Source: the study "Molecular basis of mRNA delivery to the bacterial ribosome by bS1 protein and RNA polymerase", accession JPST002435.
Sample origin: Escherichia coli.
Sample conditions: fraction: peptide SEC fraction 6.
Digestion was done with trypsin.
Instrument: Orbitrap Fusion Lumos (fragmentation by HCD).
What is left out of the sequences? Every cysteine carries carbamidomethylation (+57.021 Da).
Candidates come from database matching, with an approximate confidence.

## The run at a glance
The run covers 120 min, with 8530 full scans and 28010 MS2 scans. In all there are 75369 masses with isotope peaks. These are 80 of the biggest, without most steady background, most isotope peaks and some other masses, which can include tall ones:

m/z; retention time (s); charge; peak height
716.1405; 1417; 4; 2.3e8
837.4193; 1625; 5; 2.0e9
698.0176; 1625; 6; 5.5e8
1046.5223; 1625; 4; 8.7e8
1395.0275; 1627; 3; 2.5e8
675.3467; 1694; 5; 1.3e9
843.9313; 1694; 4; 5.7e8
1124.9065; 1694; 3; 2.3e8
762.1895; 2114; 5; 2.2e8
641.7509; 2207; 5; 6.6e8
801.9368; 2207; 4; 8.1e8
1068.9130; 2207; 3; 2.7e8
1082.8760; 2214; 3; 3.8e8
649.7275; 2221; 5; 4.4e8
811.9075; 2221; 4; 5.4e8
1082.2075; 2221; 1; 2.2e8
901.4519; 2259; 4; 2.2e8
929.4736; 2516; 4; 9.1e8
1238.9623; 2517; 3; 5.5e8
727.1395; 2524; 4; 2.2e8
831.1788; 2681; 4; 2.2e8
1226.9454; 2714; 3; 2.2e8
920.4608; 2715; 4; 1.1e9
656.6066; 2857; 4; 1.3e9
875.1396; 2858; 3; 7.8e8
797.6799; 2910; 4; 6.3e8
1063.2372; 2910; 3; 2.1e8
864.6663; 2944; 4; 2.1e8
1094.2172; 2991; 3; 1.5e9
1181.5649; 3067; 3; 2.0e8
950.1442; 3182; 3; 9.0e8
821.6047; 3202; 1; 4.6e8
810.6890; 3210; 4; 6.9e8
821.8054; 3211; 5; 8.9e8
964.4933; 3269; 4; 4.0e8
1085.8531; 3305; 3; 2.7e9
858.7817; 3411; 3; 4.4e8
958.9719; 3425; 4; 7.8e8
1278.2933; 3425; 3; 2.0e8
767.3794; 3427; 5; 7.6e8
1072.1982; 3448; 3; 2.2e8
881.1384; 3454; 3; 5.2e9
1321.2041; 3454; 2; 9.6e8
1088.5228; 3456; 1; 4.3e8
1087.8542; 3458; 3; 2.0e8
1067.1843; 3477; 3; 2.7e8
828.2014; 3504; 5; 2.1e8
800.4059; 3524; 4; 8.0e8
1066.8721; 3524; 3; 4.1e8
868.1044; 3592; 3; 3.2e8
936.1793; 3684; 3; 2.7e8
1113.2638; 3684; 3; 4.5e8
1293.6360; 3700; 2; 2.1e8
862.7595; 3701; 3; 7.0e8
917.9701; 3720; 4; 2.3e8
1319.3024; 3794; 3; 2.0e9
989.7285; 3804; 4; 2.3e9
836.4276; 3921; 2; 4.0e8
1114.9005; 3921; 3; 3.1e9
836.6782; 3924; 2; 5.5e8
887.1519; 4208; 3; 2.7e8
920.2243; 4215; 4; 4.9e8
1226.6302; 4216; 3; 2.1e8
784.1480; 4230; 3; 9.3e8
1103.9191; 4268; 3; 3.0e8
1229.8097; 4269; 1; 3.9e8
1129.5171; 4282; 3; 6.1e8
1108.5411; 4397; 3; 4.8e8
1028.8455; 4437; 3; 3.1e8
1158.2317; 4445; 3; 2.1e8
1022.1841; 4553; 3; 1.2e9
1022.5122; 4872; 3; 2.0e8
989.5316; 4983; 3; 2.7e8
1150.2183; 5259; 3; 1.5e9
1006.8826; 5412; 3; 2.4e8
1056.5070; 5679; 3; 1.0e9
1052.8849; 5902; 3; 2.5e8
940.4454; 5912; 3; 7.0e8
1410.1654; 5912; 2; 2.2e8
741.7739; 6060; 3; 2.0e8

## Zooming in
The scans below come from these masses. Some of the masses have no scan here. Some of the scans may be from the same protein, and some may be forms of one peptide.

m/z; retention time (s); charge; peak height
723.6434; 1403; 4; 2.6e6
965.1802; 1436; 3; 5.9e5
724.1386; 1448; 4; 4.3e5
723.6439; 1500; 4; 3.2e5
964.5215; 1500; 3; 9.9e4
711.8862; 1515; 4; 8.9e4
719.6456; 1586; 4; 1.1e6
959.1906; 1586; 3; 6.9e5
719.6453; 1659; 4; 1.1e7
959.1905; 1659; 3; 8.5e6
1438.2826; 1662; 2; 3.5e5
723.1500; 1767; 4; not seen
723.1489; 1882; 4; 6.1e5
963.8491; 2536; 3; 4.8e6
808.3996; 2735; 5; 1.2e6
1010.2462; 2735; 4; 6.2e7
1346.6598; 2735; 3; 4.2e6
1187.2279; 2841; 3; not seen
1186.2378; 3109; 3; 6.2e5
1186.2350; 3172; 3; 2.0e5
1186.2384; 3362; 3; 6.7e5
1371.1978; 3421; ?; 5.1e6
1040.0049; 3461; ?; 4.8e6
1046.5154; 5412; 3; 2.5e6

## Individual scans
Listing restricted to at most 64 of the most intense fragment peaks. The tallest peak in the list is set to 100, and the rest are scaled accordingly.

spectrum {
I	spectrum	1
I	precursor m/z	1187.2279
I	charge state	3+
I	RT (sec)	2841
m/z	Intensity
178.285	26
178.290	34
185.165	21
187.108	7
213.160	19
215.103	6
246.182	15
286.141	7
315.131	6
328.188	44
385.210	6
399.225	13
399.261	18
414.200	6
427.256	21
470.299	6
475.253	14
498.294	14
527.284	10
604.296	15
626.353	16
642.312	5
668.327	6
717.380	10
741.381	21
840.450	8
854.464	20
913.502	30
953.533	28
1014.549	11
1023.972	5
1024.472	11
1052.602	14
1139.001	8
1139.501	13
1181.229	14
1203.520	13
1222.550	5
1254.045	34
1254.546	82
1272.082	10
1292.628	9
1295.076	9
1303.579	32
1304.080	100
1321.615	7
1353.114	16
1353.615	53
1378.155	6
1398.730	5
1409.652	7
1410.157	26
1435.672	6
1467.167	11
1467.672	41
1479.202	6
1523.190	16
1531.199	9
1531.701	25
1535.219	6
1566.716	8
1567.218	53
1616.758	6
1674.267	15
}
Rank 1: LVDVAQDLVVTEDDCGTHEGIM(ox)MTPVIEGGDVK selected as M+1
Assignment confidence: strong
What each peak is: a2+ (185.165) | int VD-CO (187.108) | b2+ (213.160) | int VD (215.103) | y2+ (246.182) | int DVA (286.141) | int AQD (315.131) | b3+ (328.188) | int VDVA (385.210) | int VIEG (399.225) | a4+ (399.261) | int DVAQ (414.200) | b4+ (427.256) | a5+ (470.299) | y5+ (475.253) | b5+ (498.294) | y6+ (604.296) | b6+ (626.353) | y7+ (717.380) | b7+ (741.381) | b8+ (854.464) | y9+ (913.502) | b9+ (953.533) | y10+ (1014.549) | y19++ (1023.972) | y19++ isotope (1024.472) | b10+ (1052.602) | y21++ (1139.001) | y21++ isotope (1139.501) | p-NH3+++ (1181.229) | y22++ (1203.520) | y23++ (1254.045) | y23++ isotope (1254.546) | y12+ (1292.628) | y24-NH3++ (1295.076) | y24++ (1303.579) | y24++ isotope (1304.080) | y25++ (1353.114) | y25++ isotope (1353.615) | y14-CH4SO+ (1398.730) | y26++ (1409.652) | y26++ isotope (1410.157) | y27++ (1467.167) | y27++ isotope (1467.672) | y28++ (1531.199) | y28++ isotope (1531.701) | y29++ (1566.716) | y29++ isotope (1567.218)

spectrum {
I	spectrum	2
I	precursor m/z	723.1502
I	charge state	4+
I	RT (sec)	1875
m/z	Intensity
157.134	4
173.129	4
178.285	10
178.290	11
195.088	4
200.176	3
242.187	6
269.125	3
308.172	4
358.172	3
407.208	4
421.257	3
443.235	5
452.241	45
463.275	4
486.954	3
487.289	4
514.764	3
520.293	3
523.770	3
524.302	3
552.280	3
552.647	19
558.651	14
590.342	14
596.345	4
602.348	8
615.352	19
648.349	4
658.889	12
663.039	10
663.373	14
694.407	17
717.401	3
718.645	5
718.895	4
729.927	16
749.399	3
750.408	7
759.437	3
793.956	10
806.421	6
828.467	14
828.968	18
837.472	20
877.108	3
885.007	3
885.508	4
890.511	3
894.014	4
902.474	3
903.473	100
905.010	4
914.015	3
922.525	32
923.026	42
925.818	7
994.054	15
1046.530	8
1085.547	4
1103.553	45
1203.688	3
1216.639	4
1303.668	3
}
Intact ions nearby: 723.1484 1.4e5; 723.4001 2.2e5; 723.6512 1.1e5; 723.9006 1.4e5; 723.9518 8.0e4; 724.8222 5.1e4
Rank 1: GHIINKGE(me)AIGVIAAQSIGE(me)PGTQLTMR
Assignment confidence: moderate
Runners-up: GHIINK(me)GEAIGVIAAQSIGE(me)PGTQLTMR [very weak]
The fragments leave the site open.
What each peak is, assuming the first: b2+ (195.088) | b3+ (308.172) | int AAQS (358.172) | y3+ (407.208) | b4+ (421.257) | y8-H2O++ (443.235) | y8++ (452.241) | b14+++ (463.275) | b15+++ (486.954) | b15+++ isotope (487.289) | y9-H2O++ (514.764) | y4+ (520.293) | y9++ (523.770) | b10++ (524.302) | y10++ (552.280) | b17+++ (558.651) | b18+++ (596.345) | b12++ (602.348) | b19+++ (615.352) | y5+ (648.349) | b13++ (658.889) | b20+++ (663.039) | b20+++ isotope (663.373) | b14++ (694.407) | p-H2O++++ (718.645) | p-NH3++++ (718.895) | b15++ (729.927) | y6+ (749.399) | b16++ (793.956) | y7+ (806.421) | b25+++ (828.467) | b17++ (837.472) | b18-H2O++ (885.007) | b18-NH3++ (885.508) | b18++ (894.014) | y8+ (903.473) | b19-NH3++ (914.015) | b19++ (922.525) | b19++ isotope (923.026) | b20++ (994.054) | y9+ (1046.530) | y10-H2O+ (1085.547) | y10+ (1103.553) | b12+ (1203.688) | y11+ (1216.639) | y12+ (1303.668)

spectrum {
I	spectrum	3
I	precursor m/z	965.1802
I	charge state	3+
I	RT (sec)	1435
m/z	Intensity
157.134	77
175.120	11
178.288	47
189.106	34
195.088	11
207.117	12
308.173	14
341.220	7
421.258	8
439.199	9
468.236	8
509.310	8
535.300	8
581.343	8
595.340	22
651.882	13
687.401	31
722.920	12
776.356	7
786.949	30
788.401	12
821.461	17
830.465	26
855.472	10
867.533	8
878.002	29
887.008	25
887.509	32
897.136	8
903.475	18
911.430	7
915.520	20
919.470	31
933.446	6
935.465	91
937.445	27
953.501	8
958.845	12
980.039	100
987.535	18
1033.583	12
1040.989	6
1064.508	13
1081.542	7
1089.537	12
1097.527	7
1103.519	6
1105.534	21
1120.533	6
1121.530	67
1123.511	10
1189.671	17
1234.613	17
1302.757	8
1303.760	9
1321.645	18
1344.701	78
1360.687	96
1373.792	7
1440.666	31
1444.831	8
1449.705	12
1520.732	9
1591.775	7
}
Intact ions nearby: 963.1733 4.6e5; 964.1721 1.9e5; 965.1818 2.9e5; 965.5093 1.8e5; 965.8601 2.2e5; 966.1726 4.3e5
Rank 1: GHIINKGEAIGVIAAQSIGEPGTQLTM(diox)R
Assignment confidence: strong
What each peak is: y1+ (175.120) | b2+ (195.088) | b3+ (308.173) | int IIN (341.220) | b4+ (421.258) | y3+ (439.199) | y8++ (468.236) | b5+ (535.300) | b12++ (595.340) | b13++ (651.882) | b14++ (687.401) | b15++ (722.920) | b16++ (786.949) | b17-H2O++ (821.461) | b17++ (830.465) | b18-H2O++ (878.002) | b18++ (887.008) | b18++ isotope (887.509) | b9-NH3+ (903.475) | b19++ (915.520) | y8+ (935.465) | b20++ (980.039) | b10+ (1033.583) | y9+ (1064.508) | y10-H2O+ (1103.519) | y10+ (1121.530) | b12+ (1189.671) | y11+ (1234.613) | b13+ (1302.757) | b13+ isotope (1303.760) | y12+ (1321.645) | b14+ (1373.792) | b15+ (1444.831) | y13+ (1449.705) | y14+ (1520.732) | y15+ (1591.775)

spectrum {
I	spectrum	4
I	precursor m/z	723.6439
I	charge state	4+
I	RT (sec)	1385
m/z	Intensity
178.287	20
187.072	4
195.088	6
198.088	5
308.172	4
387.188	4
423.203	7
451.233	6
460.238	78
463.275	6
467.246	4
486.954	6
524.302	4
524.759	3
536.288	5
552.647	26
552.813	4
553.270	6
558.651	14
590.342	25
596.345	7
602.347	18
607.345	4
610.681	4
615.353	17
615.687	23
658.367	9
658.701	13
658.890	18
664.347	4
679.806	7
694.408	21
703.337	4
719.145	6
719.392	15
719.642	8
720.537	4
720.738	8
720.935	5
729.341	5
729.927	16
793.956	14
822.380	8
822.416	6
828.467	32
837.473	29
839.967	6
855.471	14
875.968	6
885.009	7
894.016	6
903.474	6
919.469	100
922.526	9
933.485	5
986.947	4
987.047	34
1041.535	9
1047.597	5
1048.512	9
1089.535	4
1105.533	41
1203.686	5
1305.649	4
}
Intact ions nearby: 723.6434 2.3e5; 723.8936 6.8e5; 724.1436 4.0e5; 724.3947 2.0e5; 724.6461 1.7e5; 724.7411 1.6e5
Rank 1: GHIINKGE(me)AIGVIAAQSIGEPGTQLTM(ox)R
Assignment confidence: moderate
Runners-up: GHIINK(me)GEAIGVIAAQSIGEPGTQLTM(ox)R [very weak]
The fragments leave the site open.
What each peak is, assuming the first: int GE (187.072) | b2+ (195.088) | b3+ (308.172) | int SIGE (387.188) | y3+ (423.203) | y8-H2O++ (451.233) | y8++ (460.238) | b14+++ (463.275) | b15+++ (486.954) | b10++ (524.302) | y9++ (524.759) | y4+ (536.288) | b11++ (552.813) | y10++ (553.270) | b17+++ (558.651) | b18+++ (596.345) | b12++ (602.347) | b19+++ (615.353) | b19+++ isotope (615.687) | b20+++ (658.367) | b20+++ isotope (658.701) | b13++ (658.890) | y5+ (664.347) | b14++ (694.408) | p-H2O++++ (719.145) | p-NH3++++ (719.392) | p-NH3++++ isotope (719.642) | b15++ (729.927) | b16++ (793.956) | y7+ (822.416) | b17-H2O++ (828.467) | b17++ (837.473) | y8-CH4SO+ (855.471) | b18-H2O++ (885.009) | b18++ (894.016) | y8+ (919.469) | b19++ (922.526) | b20++ (987.047) | y10-CH4SO+ (1041.535) | b10+ (1047.597) | y9+ (1048.512) | y10+ (1105.533) | b12+ (1203.686) | y12+ (1305.649)

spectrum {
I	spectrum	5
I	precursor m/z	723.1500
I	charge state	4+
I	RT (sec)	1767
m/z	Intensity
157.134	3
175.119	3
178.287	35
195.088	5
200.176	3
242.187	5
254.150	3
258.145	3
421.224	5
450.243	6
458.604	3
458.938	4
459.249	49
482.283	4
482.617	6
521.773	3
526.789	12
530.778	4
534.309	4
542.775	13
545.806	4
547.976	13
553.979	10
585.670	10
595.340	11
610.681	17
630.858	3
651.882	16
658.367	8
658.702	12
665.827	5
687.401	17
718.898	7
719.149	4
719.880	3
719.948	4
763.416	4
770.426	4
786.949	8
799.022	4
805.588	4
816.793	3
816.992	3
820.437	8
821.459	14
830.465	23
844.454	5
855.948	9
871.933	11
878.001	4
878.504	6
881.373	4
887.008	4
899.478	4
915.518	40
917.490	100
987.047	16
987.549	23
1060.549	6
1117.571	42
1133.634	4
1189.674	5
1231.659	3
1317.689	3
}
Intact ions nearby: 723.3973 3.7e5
Compared with scan 3, this peptide measures about 3.95 Da lighter. Shared peaks include scan 3's b12+, b12++, b13++, b14++, b16++, b17++, b18++ and b19++. Shifted by that mass: that scan's y9+ to 1060.549, y10+ to 1117.571, y12+ to 1317.689.
Rank 1: GHIINKGEAIGVIAAQSIGE(me)PGTQLTMR(me)
Assignment confidence: strong
What each peak is: b2+ (195.088) | int SIG (258.145) | y3+ (421.224) | y8-H2O++ (450.243) | b14+++ (458.604) | b14+++ isotope (458.938) | y8++ (459.249) | b15+++ (482.283) | b15+++ isotope (482.617) | y9-H2O++ (521.773) | y9++ (530.778) | y4+ (534.309) | b11++ (545.806) | b17+++ (553.979) | b12++ (595.340) | b19+++ (610.681) | b13++ (651.882) | b20+++ (658.367) | b20+++ isotope (658.702) | b14++ (687.401) | p-NH3++++ (718.898) | p-NH3++++ isotope (719.149) | y6+ (763.416) | b16++ (786.949) | y7+ (820.437) | b17-H2O++ (821.459) | b17++ (830.465) | b18-H2O++ (878.001) | b18-H2O++ isotope (878.504) | b18++ (887.008) | y8-H2O+ (899.478) | b19++ (915.518) | y8+ (917.490) | b20++ (987.047) | b20++ isotope (987.549) | y9+ (1060.549) | y10+ (1117.571) | b12+ (1189.674) | y12+ (1317.689)

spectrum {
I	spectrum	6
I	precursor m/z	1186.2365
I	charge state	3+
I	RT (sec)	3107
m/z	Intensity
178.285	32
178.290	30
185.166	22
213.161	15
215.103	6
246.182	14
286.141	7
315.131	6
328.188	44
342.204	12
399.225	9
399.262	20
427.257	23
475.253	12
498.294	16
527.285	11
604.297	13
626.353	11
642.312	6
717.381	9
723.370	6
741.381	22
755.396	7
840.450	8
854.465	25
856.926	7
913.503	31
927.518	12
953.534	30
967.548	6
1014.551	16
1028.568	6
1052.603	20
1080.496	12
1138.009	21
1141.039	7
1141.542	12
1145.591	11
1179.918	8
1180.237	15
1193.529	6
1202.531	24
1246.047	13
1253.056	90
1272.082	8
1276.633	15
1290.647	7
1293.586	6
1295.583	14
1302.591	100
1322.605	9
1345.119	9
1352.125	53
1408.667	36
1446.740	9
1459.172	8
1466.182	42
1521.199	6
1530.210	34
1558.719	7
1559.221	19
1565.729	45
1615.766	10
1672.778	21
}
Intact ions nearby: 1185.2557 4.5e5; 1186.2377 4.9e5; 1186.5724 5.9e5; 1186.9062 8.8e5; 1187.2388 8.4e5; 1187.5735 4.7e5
Rank 1: no reliable match

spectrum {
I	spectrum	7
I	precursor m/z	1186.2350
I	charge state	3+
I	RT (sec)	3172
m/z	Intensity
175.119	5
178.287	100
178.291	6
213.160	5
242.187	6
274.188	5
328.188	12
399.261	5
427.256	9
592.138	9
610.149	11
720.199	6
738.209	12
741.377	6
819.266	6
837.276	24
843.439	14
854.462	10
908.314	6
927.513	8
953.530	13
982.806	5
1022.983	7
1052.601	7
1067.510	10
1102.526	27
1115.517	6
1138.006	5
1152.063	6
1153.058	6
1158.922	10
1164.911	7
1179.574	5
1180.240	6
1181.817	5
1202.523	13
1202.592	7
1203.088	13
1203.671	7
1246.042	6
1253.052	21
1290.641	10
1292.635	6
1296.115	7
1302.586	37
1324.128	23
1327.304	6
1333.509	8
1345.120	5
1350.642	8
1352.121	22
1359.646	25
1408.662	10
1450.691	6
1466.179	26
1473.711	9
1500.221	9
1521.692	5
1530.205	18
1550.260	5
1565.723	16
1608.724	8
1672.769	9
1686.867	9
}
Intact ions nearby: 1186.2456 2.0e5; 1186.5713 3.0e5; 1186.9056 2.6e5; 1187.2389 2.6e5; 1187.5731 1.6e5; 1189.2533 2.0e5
Rank 1: unknown

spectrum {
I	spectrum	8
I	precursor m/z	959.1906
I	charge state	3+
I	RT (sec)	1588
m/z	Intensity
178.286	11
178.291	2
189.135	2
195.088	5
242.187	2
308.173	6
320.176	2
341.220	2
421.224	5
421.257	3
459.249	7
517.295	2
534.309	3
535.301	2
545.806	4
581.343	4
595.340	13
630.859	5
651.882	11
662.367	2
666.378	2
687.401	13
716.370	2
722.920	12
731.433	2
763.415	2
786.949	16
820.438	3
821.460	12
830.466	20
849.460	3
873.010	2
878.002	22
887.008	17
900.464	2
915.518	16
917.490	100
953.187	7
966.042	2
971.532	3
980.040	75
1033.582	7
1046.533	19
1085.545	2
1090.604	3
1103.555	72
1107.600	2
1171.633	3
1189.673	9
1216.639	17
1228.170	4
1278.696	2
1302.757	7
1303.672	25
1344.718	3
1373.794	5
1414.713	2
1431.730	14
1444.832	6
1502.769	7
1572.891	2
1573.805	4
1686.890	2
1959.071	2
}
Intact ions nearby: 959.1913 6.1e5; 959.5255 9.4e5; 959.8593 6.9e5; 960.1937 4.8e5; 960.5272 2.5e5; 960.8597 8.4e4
Relative to scan 5, this peptide measures about 14.02 Da lighter. The peaks in common include scan 5's b18++, b19++, y3+, y4+, y6+, y7+, y8+ and y8++. Shifted by that mass, divided by the ion's charge: scan 5's b20++ to 980.040, y9+ to 1046.533, y10+ to 1103.555, y12+ to 1303.672.
Rank 1: GHIINKGEAIGVIAAQSIGEPGTQLTMR(me)
Assignment confidence: strong
What each peak is: y1+ (189.135) | b2+ (195.088) | b3+ (308.173) | y2+ (320.176) | int IIN (341.220) | y3+ (421.224) | b4+ (421.257) | y8++ (459.249) | b10++ (517.295) | y4+ (534.309) | b5+ (535.301) | b11++ (545.806) | b12++ (595.340) | b13++ (651.882) | y5+ (662.367) | b14++ (687.401) | y13++ (716.370) | b15++ (722.920) | y6+ (763.415) | b16++ (786.949) | y7+ (820.438) | b17-H2O++ (821.460) | b17++ (830.466) | b8+ (849.460) | b18-H2O++ (878.002) | b18++ (887.008) | y8-NH3+ (900.464) | b19++ (915.518) | y8+ (917.490) | p-H2O+++ (953.187) | b20-NH3++ (971.532) | b20++ (980.040) | b10+ (1033.582) | y9+ (1046.533) | y10-H2O+ (1085.545) | b11+ (1090.604) | y10+ (1103.555) | b23++ (1107.600) | b24++ (1171.633) | b12+ (1189.673) | y11+ (1216.639) | b25++ (1228.170) | b26++ (1278.696) | b13+ (1302.757) | y12+ (1303.672) | b14+ (1373.794) | y13-NH3+ (1414.713) | y13+ (1431.730) | b15+ (1444.832) | y14+ (1502.769) | b16+ (1572.891) | y15+ (1573.805) | y16+ (1686.890) | b20+ (1959.071)

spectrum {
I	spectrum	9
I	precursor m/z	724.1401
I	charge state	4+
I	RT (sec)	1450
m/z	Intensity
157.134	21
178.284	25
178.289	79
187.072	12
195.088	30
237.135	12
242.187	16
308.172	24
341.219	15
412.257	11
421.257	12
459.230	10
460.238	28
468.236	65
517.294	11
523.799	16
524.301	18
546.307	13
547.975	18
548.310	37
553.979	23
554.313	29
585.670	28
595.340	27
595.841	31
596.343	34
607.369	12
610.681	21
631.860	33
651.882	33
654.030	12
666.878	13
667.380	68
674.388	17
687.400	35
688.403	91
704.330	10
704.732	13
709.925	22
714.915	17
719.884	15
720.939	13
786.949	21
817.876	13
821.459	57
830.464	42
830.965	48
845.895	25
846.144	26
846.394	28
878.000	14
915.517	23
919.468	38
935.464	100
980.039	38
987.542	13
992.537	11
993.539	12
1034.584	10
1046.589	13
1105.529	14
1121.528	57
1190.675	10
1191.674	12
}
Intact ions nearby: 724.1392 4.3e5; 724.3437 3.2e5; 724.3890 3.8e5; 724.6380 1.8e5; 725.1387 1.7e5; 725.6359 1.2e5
Rank 1: GHIINKGEAIGVIAAQSIGEPGTQLTM(diox)R
Assignment confidence: very weak
What each peak is: b2+ (195.088) | b3+ (308.172) | int IIN (341.219) | b4+ (421.257) | y8-H2O++ (459.230) | y8++ (468.236) | b10++ (517.294) | b17+++ (553.979) | b17+++ isotope (554.313) | b12++ (595.340) | b12++ isotope (595.841) | b12++ 2nd isotope (596.343) | b19+++ (610.681) | b13++ (651.882) | b14++ (687.400) | p-NH3++++ (719.884) | b16++ (786.949) | b17-H2O++ (821.459) | b17++ (830.464) | b17++ isotope (830.965) | b18-H2O++ (878.000) | b19++ (915.517) | y8+ (935.464) | b20++ (980.039) | y10+ (1121.528)

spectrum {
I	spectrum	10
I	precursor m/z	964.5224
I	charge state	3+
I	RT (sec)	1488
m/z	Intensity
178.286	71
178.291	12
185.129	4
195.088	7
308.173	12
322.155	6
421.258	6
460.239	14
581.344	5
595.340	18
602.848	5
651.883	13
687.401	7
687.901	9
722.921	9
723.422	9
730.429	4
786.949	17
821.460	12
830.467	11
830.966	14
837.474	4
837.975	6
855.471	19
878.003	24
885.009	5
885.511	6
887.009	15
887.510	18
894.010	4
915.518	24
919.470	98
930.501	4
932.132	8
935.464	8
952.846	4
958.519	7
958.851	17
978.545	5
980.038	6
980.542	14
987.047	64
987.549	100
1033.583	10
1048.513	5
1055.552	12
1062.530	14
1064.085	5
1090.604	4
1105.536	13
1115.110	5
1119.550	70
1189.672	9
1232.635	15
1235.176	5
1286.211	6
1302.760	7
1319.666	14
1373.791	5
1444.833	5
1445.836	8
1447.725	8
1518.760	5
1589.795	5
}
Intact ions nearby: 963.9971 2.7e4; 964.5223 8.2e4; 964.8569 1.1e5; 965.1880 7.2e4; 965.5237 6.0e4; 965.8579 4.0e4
Relative to scan 5, the neutral mass is about 1.97 Da heavier. Shared peaks include scan 5's b12++, b13++, b14++, b16++, b17++, b18++, b19++ and b20++. Moved by the same mass, divided by the ion's charge: scan 5's y8+ to 919.470, y8++ to 460.239, y9+ to 1062.530, y10+ to 1119.550, y12+ to 1319.666.
Rank 1: GHIINKGEAIGVIAAQSIGE(me)PGTQLTM(ox)R
Assignment confidence: strong
What each peak is: int AI (185.129) | b2+ (195.088) | b3+ (308.173) | y2+ (322.155) | b4+ (421.258) | y8++ (460.239) | b12++ (595.340) | b13++ (651.883) | b14++ (687.401) | b14++ isotope (687.901) | b15++ (722.921) | b15++ isotope (723.422) | b16++ (786.949) | b17-H2O++ (821.460) | b17++ (830.467) | b17++ isotope (830.966) | y8-CH4SO+ (855.471) | b18-H2O++ (878.003) | b18++ (887.009) | b18++ isotope (887.510) | b19++ (915.518) | y8+ (919.470) | p-H2O+++ (958.519) | p-NH3+++ (958.851) | b20++ (987.047) | b20++ isotope (987.549) | b10+ (1033.583) | y10-CH4SO+ (1055.552) | y9+ (1062.530) | b22++ (1064.085) | b11+ (1090.604) | y10+ (1119.550) | b12+ (1189.672) | y11+ (1232.635) | b25++ (1235.176) | b13+ (1302.760) | y12+ (1319.666) | b14+ (1373.791) | b15+ (1444.833) | b15+ isotope (1445.836) | y13+ (1447.725) | y14+ (1518.760) | y15+ (1589.795)

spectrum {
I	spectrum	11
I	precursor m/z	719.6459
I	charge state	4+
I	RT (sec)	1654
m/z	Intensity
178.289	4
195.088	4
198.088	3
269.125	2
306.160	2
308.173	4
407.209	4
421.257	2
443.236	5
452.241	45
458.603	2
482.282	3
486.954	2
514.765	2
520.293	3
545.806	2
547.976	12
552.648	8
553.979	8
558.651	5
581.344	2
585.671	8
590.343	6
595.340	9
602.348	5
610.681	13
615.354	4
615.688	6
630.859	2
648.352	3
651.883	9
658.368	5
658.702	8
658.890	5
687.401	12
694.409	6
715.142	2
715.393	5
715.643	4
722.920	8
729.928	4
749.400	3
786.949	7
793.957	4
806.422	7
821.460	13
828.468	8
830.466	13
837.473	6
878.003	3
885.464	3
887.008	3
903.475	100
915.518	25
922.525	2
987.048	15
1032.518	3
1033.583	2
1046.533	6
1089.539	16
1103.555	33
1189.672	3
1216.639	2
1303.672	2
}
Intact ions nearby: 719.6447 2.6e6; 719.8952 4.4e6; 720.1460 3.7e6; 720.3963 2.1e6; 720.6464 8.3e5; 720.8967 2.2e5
The same neutral mass as scan 8, at another charge. A modification may sit on another residue here, which would move the fragments between the two sites. Recurring here: that scan's b16++, b17++, b18++, b19++, y9+, y10+, y11+ and y12+.
Rank 1: GHIINKGEAIGVIAAQSIGE(me)PGTQLTMR
Assignment confidence: strong
What each peak is: b2+ (195.088) | y2+ (306.160) | b3+ (308.173) | y3+ (407.209) | b4+ (421.257) | y8-H2O++ (443.236) | y8++ (452.241) | b14+++ (458.603) | b15+++ (482.282) | y9-H2O++ (514.765) | y4+ (520.293) | b11++ (545.806) | b17+++ (553.979) | b12++ (595.340) | b19+++ (610.681) | y5+ (648.352) | b13++ (651.883) | b20+++ (658.368) | b20+++ isotope (658.702) | b14++ (687.401) | p-H2O++++ (715.142) | p-NH3++++ (715.393) | p-NH3++++ isotope (715.643) | b15++ (722.920) | y6+ (749.400) | b16++ (786.949) | y7+ (806.422) | b17-H2O++ (821.460) | b17++ (830.466) | b18-H2O++ (878.003) | y8-H2O+ (885.464) | b18++ (887.008) | y8+ (903.475) | b19++ (915.518) | b20++ (987.048) | b10+ (1033.583) | y9+ (1046.533) | y10+ (1103.555) | b12+ (1189.672) | y11+ (1216.639) | y12+ (1303.672)

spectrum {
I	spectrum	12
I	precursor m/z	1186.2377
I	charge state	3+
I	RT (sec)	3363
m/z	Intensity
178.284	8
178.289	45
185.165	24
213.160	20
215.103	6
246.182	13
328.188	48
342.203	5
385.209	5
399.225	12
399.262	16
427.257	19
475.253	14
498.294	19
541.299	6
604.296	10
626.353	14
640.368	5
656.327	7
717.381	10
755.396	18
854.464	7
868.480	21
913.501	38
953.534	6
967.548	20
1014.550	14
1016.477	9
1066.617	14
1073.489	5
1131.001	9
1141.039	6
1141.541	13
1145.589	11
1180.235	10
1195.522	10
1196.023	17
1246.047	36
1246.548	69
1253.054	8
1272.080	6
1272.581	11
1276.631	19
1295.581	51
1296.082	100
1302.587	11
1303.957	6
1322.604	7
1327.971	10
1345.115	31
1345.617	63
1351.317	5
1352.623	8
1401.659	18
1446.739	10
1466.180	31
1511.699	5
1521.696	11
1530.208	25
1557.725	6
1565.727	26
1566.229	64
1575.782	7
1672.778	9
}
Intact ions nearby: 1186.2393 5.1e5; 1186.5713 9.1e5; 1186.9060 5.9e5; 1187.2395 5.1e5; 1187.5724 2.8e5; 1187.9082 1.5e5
Rank 1: unknown

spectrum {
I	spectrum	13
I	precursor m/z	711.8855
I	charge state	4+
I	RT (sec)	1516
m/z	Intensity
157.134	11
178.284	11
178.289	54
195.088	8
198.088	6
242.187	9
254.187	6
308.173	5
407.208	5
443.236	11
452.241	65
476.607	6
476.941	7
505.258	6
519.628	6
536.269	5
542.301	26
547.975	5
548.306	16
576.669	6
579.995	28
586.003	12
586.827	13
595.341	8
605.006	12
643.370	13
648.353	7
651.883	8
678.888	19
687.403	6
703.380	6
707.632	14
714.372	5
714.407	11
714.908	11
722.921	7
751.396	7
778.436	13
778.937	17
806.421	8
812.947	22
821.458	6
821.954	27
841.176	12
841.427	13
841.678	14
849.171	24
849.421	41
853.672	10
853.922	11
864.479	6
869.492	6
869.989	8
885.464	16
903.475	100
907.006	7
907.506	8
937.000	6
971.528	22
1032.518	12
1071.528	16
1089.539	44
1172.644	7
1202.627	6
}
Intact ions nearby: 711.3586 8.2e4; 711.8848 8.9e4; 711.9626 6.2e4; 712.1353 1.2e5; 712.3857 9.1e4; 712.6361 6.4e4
Rank 1: unknown

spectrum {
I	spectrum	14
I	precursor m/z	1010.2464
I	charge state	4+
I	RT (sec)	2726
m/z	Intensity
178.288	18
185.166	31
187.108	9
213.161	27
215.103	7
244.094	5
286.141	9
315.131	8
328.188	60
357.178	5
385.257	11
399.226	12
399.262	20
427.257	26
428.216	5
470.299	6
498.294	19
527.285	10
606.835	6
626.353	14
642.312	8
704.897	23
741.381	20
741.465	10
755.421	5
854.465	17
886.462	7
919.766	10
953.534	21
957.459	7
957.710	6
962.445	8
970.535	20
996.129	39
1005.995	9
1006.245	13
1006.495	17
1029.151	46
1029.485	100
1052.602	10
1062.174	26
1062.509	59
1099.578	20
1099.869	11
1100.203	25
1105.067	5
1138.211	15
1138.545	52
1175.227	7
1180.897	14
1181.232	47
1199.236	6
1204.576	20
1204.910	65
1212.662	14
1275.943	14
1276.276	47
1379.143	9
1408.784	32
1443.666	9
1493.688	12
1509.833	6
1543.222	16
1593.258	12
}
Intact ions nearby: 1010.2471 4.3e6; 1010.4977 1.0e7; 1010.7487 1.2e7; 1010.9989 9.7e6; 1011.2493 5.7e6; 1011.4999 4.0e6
Rank 1: LVDVAQDLVVTEDDCGTHEGIMMTPVIEGGDVKEPLR
Assignment confidence: very strong
What each peak is: a2+ (185.166) | int VD-CO (187.108) | b2+ (213.161) | int VD (215.103) | int QD (244.094) | int DVA (286.141) | int AQD (315.131) | b3+ (328.188) | int QDL (357.178) | y3+ (385.257) | int VIEG (399.226) | a4+ (399.262) | b4+ (427.257) | int AQDL (428.216) | a5+ (470.299) | b5+ (498.294) | y11++ (606.835) | b6+ (626.353) | y13++ (704.897) | b7+ (741.381) | y6+ (741.465) | y14++ (755.421) | b8+ (854.465) | y16++ (886.462) | b9+ (953.534) | y26+++ (962.445) | y9+ (970.535) | y27+++ (996.129) | p-NH3++++ (1005.995) | p-NH3++++ isotope (1006.245) | p-NH3++++ 2nd isotope (1006.495) | y28+++ (1029.151) | y28+++ isotope (1029.485) | b10+ (1052.602) | y29+++ (1062.174) | y29+++ isotope (1062.509) | y10+ (1099.578) | y30+++ (1099.869) | y30+++ isotope (1100.203) | y31+++ (1138.211) | y31+++ isotope (1138.545) | y32+++ (1180.897) | y32+++ isotope (1181.232) | y33+++ (1204.576) | y33+++ isotope (1204.910) | y11+ (1212.662) | y35+++ (1275.943) | y35+++ isotope (1276.276) | y13+ (1408.784) | y27++ (1493.688) | y14+ (1509.833) | y28++ (1543.222)

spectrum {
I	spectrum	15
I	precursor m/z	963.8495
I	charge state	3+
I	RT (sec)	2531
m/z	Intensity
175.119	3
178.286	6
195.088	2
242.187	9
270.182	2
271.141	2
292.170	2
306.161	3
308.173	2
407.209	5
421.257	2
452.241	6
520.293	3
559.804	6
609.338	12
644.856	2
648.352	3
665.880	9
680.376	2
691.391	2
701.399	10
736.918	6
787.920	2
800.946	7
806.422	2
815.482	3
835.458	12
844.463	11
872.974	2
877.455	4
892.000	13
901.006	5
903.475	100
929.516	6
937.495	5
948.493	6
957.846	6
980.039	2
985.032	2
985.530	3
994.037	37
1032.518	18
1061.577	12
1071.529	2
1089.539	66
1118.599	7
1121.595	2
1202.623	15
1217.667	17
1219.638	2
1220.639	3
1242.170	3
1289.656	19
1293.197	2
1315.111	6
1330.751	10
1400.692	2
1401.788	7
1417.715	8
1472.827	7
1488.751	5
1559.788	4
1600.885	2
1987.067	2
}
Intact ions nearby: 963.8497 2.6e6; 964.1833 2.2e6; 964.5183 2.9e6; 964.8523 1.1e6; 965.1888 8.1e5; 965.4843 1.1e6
Compared with scan 3, the neutral mass is about 3.99 Da lighter. Shared peaks include that scan's b2+, b3+, b4+ and y1+.
Rank 1: GHIINK(fo)GEAIGVIAAQSIGEPGTQLTMR
Assignment confidence: strong
What each peak is: y1+ (175.119) | b2+ (195.088) | int IGV (270.182) | int NK(fo) (271.141) | y2+ (306.161) | b3+ (308.173) | y3+ (407.209) | b4+ (421.257) | y8++ (452.241) | y4+ (520.293) | b11++ (559.804) | b12++ (609.338) | y5+ (648.352) | b13++ (665.880) | b6+ (691.391) | b14++ (701.399) | b15++ (736.918) | b16++ (800.946) | y7+ (806.422) | b17-H2O++ (835.458) | b17++ (844.463) | b8+ (877.455) | b18-H2O++ (892.000) | b18++ (901.006) | y8+ (903.475) | b19++ (929.516) | b9+ (948.493) | p-H2O+++ (957.846) | b20-H2O++ (985.032) | b20-NH3++ (985.530) | b20++ (994.037) | y9+ (1032.518) | b10+ (1061.577) | y10-H2O+ (1071.529) | y10+ (1089.539) | b11+ (1118.599) | b23++ (1121.595) | y11+ (1202.623) | b12+ (1217.667) | b25++ (1242.170) | y12+ (1289.656) | b13+ (1330.751) | y13-NH3+ (1400.692) | b14+ (1401.788) | y13+ (1417.715) | b15+ (1472.827) | y14+ (1488.751) | y15+ (1559.788) | b16+ (1600.885) | b20+ (1987.067)

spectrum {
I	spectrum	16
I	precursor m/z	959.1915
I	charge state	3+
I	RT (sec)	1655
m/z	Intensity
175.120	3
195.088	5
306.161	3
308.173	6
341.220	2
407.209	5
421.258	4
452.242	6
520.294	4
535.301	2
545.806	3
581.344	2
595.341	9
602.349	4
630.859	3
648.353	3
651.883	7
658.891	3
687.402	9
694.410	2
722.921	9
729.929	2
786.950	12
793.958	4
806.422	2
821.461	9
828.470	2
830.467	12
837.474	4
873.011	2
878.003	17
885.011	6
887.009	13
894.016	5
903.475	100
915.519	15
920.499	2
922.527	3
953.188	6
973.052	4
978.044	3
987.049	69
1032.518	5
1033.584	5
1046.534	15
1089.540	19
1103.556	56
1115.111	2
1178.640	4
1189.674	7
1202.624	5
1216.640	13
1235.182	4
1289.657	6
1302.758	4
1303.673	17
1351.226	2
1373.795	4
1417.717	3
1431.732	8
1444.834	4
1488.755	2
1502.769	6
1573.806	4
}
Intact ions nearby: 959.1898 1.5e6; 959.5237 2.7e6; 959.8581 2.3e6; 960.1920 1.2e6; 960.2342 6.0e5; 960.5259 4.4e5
The same neutral mass as scan 11, at another charge and at about the same time. Recurring here: that scan's y5+, y7+, y8+, y8++, y9+, y10+, y11+ and y12+.
Rank 1: GHIINKGEAIGVIAAQSIGE(me)PGTQLTMR
Assignment confidence: strong
What each peak is: y1+ (175.120) | b2+ (195.088) | y2+ (306.161) | b3+ (308.173) | int IIN (341.220) | y3+ (407.209) | b4+ (421.258) | y8++ (452.242) | y4+ (520.294) | b5+ (535.301) | b11++ (545.806) | b12++ (595.341) | y5+ (648.353) | b13++ (651.883) | b14++ (687.402) | b15++ (722.921) | b16++ (786.950) | y7+ (806.422) | b17-H2O++ (821.461) | b17++ (830.467) | b18-H2O++ (878.003) | b18++ (887.009) | y8+ (903.475) | b19++ (915.519) | b9+ (920.499) | p-H2O+++ (953.188) | b20-H2O++ (978.044) | b20++ (987.049) | b10+ (1033.584) | y9+ (1046.534) | y10+ (1103.556) | b24++ (1178.640) | b12+ (1189.674) | y11+ (1216.640) | b25++ (1235.182) | b13+ (1302.758) | y12+ (1303.673) | b27++ (1351.226) | b14+ (1373.795) | y13+ (1431.732) | b15+ (1444.834) | y14+ (1502.769) | y15+ (1573.806)

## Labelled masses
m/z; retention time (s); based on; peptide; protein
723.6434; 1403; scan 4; GHIINKGE(me)AIGVIAAQSIGEPGTQLTM(ox)R (site uncertain); rpoC
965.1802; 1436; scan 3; GHIINKGEAIGVIAAQSIGEPGTQLTM(diox)R; rpoC
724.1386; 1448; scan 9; GHIINKGEAIGVIAAQSIGEPGTQLTM(diox)R (only a guess); rpoC, if the peptide is right
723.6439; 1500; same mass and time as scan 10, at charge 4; GHIINKGEAIGVIAAQSIGE(me)PGTQLTM(ox)R; rpoC
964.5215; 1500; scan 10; GHIINKGEAIGVIAAQSIGE(me)PGTQLTM(ox)R; rpoC
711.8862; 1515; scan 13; no label; -
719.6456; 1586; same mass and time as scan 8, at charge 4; GHIINKGEAIGVIAAQSIGEPGTQLTMR(me); rpoC
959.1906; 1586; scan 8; GHIINKGEAIGVIAAQSIGEPGTQLTMR(me); rpoC
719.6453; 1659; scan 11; GHIINKGEAIGVIAAQSIGE(me)PGTQLTMR; rpoC
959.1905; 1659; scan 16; GHIINKGEAIGVIAAQSIGE(me)PGTQLTMR; rpoC
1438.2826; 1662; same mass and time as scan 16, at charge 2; GHIINKGEAIGVIAAQSIGE(me)PGTQLTMR; rpoC
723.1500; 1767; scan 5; GHIINKGEAIGVIAAQSIGE(me)PGTQLTMR(me); rpoC
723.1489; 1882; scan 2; GHIINKGE(me)AIGVIAAQSIGE(me)PGTQLTMR (site uncertain); rpoC
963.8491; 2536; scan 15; GHIINK(fo)GEAIGVIAAQSIGEPGTQLTMR; rpoC
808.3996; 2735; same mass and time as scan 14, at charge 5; LVDVAQDLVVTEDDCGTHEGIMMTPVIEGGDVKEPLR; rpoC
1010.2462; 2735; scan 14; LVDVAQDLVVTEDDCGTHEGIMMTPVIEGGDVKEPLR; rpoC
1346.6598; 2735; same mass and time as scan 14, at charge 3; LVDVAQDLVVTEDDCGTHEGIMMTPVIEGGDVKEPLR; rpoC
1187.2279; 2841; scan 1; LVDVAQDLVVTEDDCGTHEGIM(ox)MTPVIEGGDVK selected as M+1; rpoC
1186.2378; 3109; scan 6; no label; -
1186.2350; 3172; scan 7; no label; -
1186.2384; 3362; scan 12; no label; -
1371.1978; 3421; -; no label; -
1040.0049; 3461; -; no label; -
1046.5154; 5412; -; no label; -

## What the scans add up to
- Scans 1, 2, 3, 4, 5, 8, 10, 11, 14, 15 and 16: 3 peptides of DNA-directed RNA polymerase subunit beta' (rpoC, P0A8T8). These scans cover residues 800-836 and 906-933 of its 1407 residues. Scan 9 may belong here too.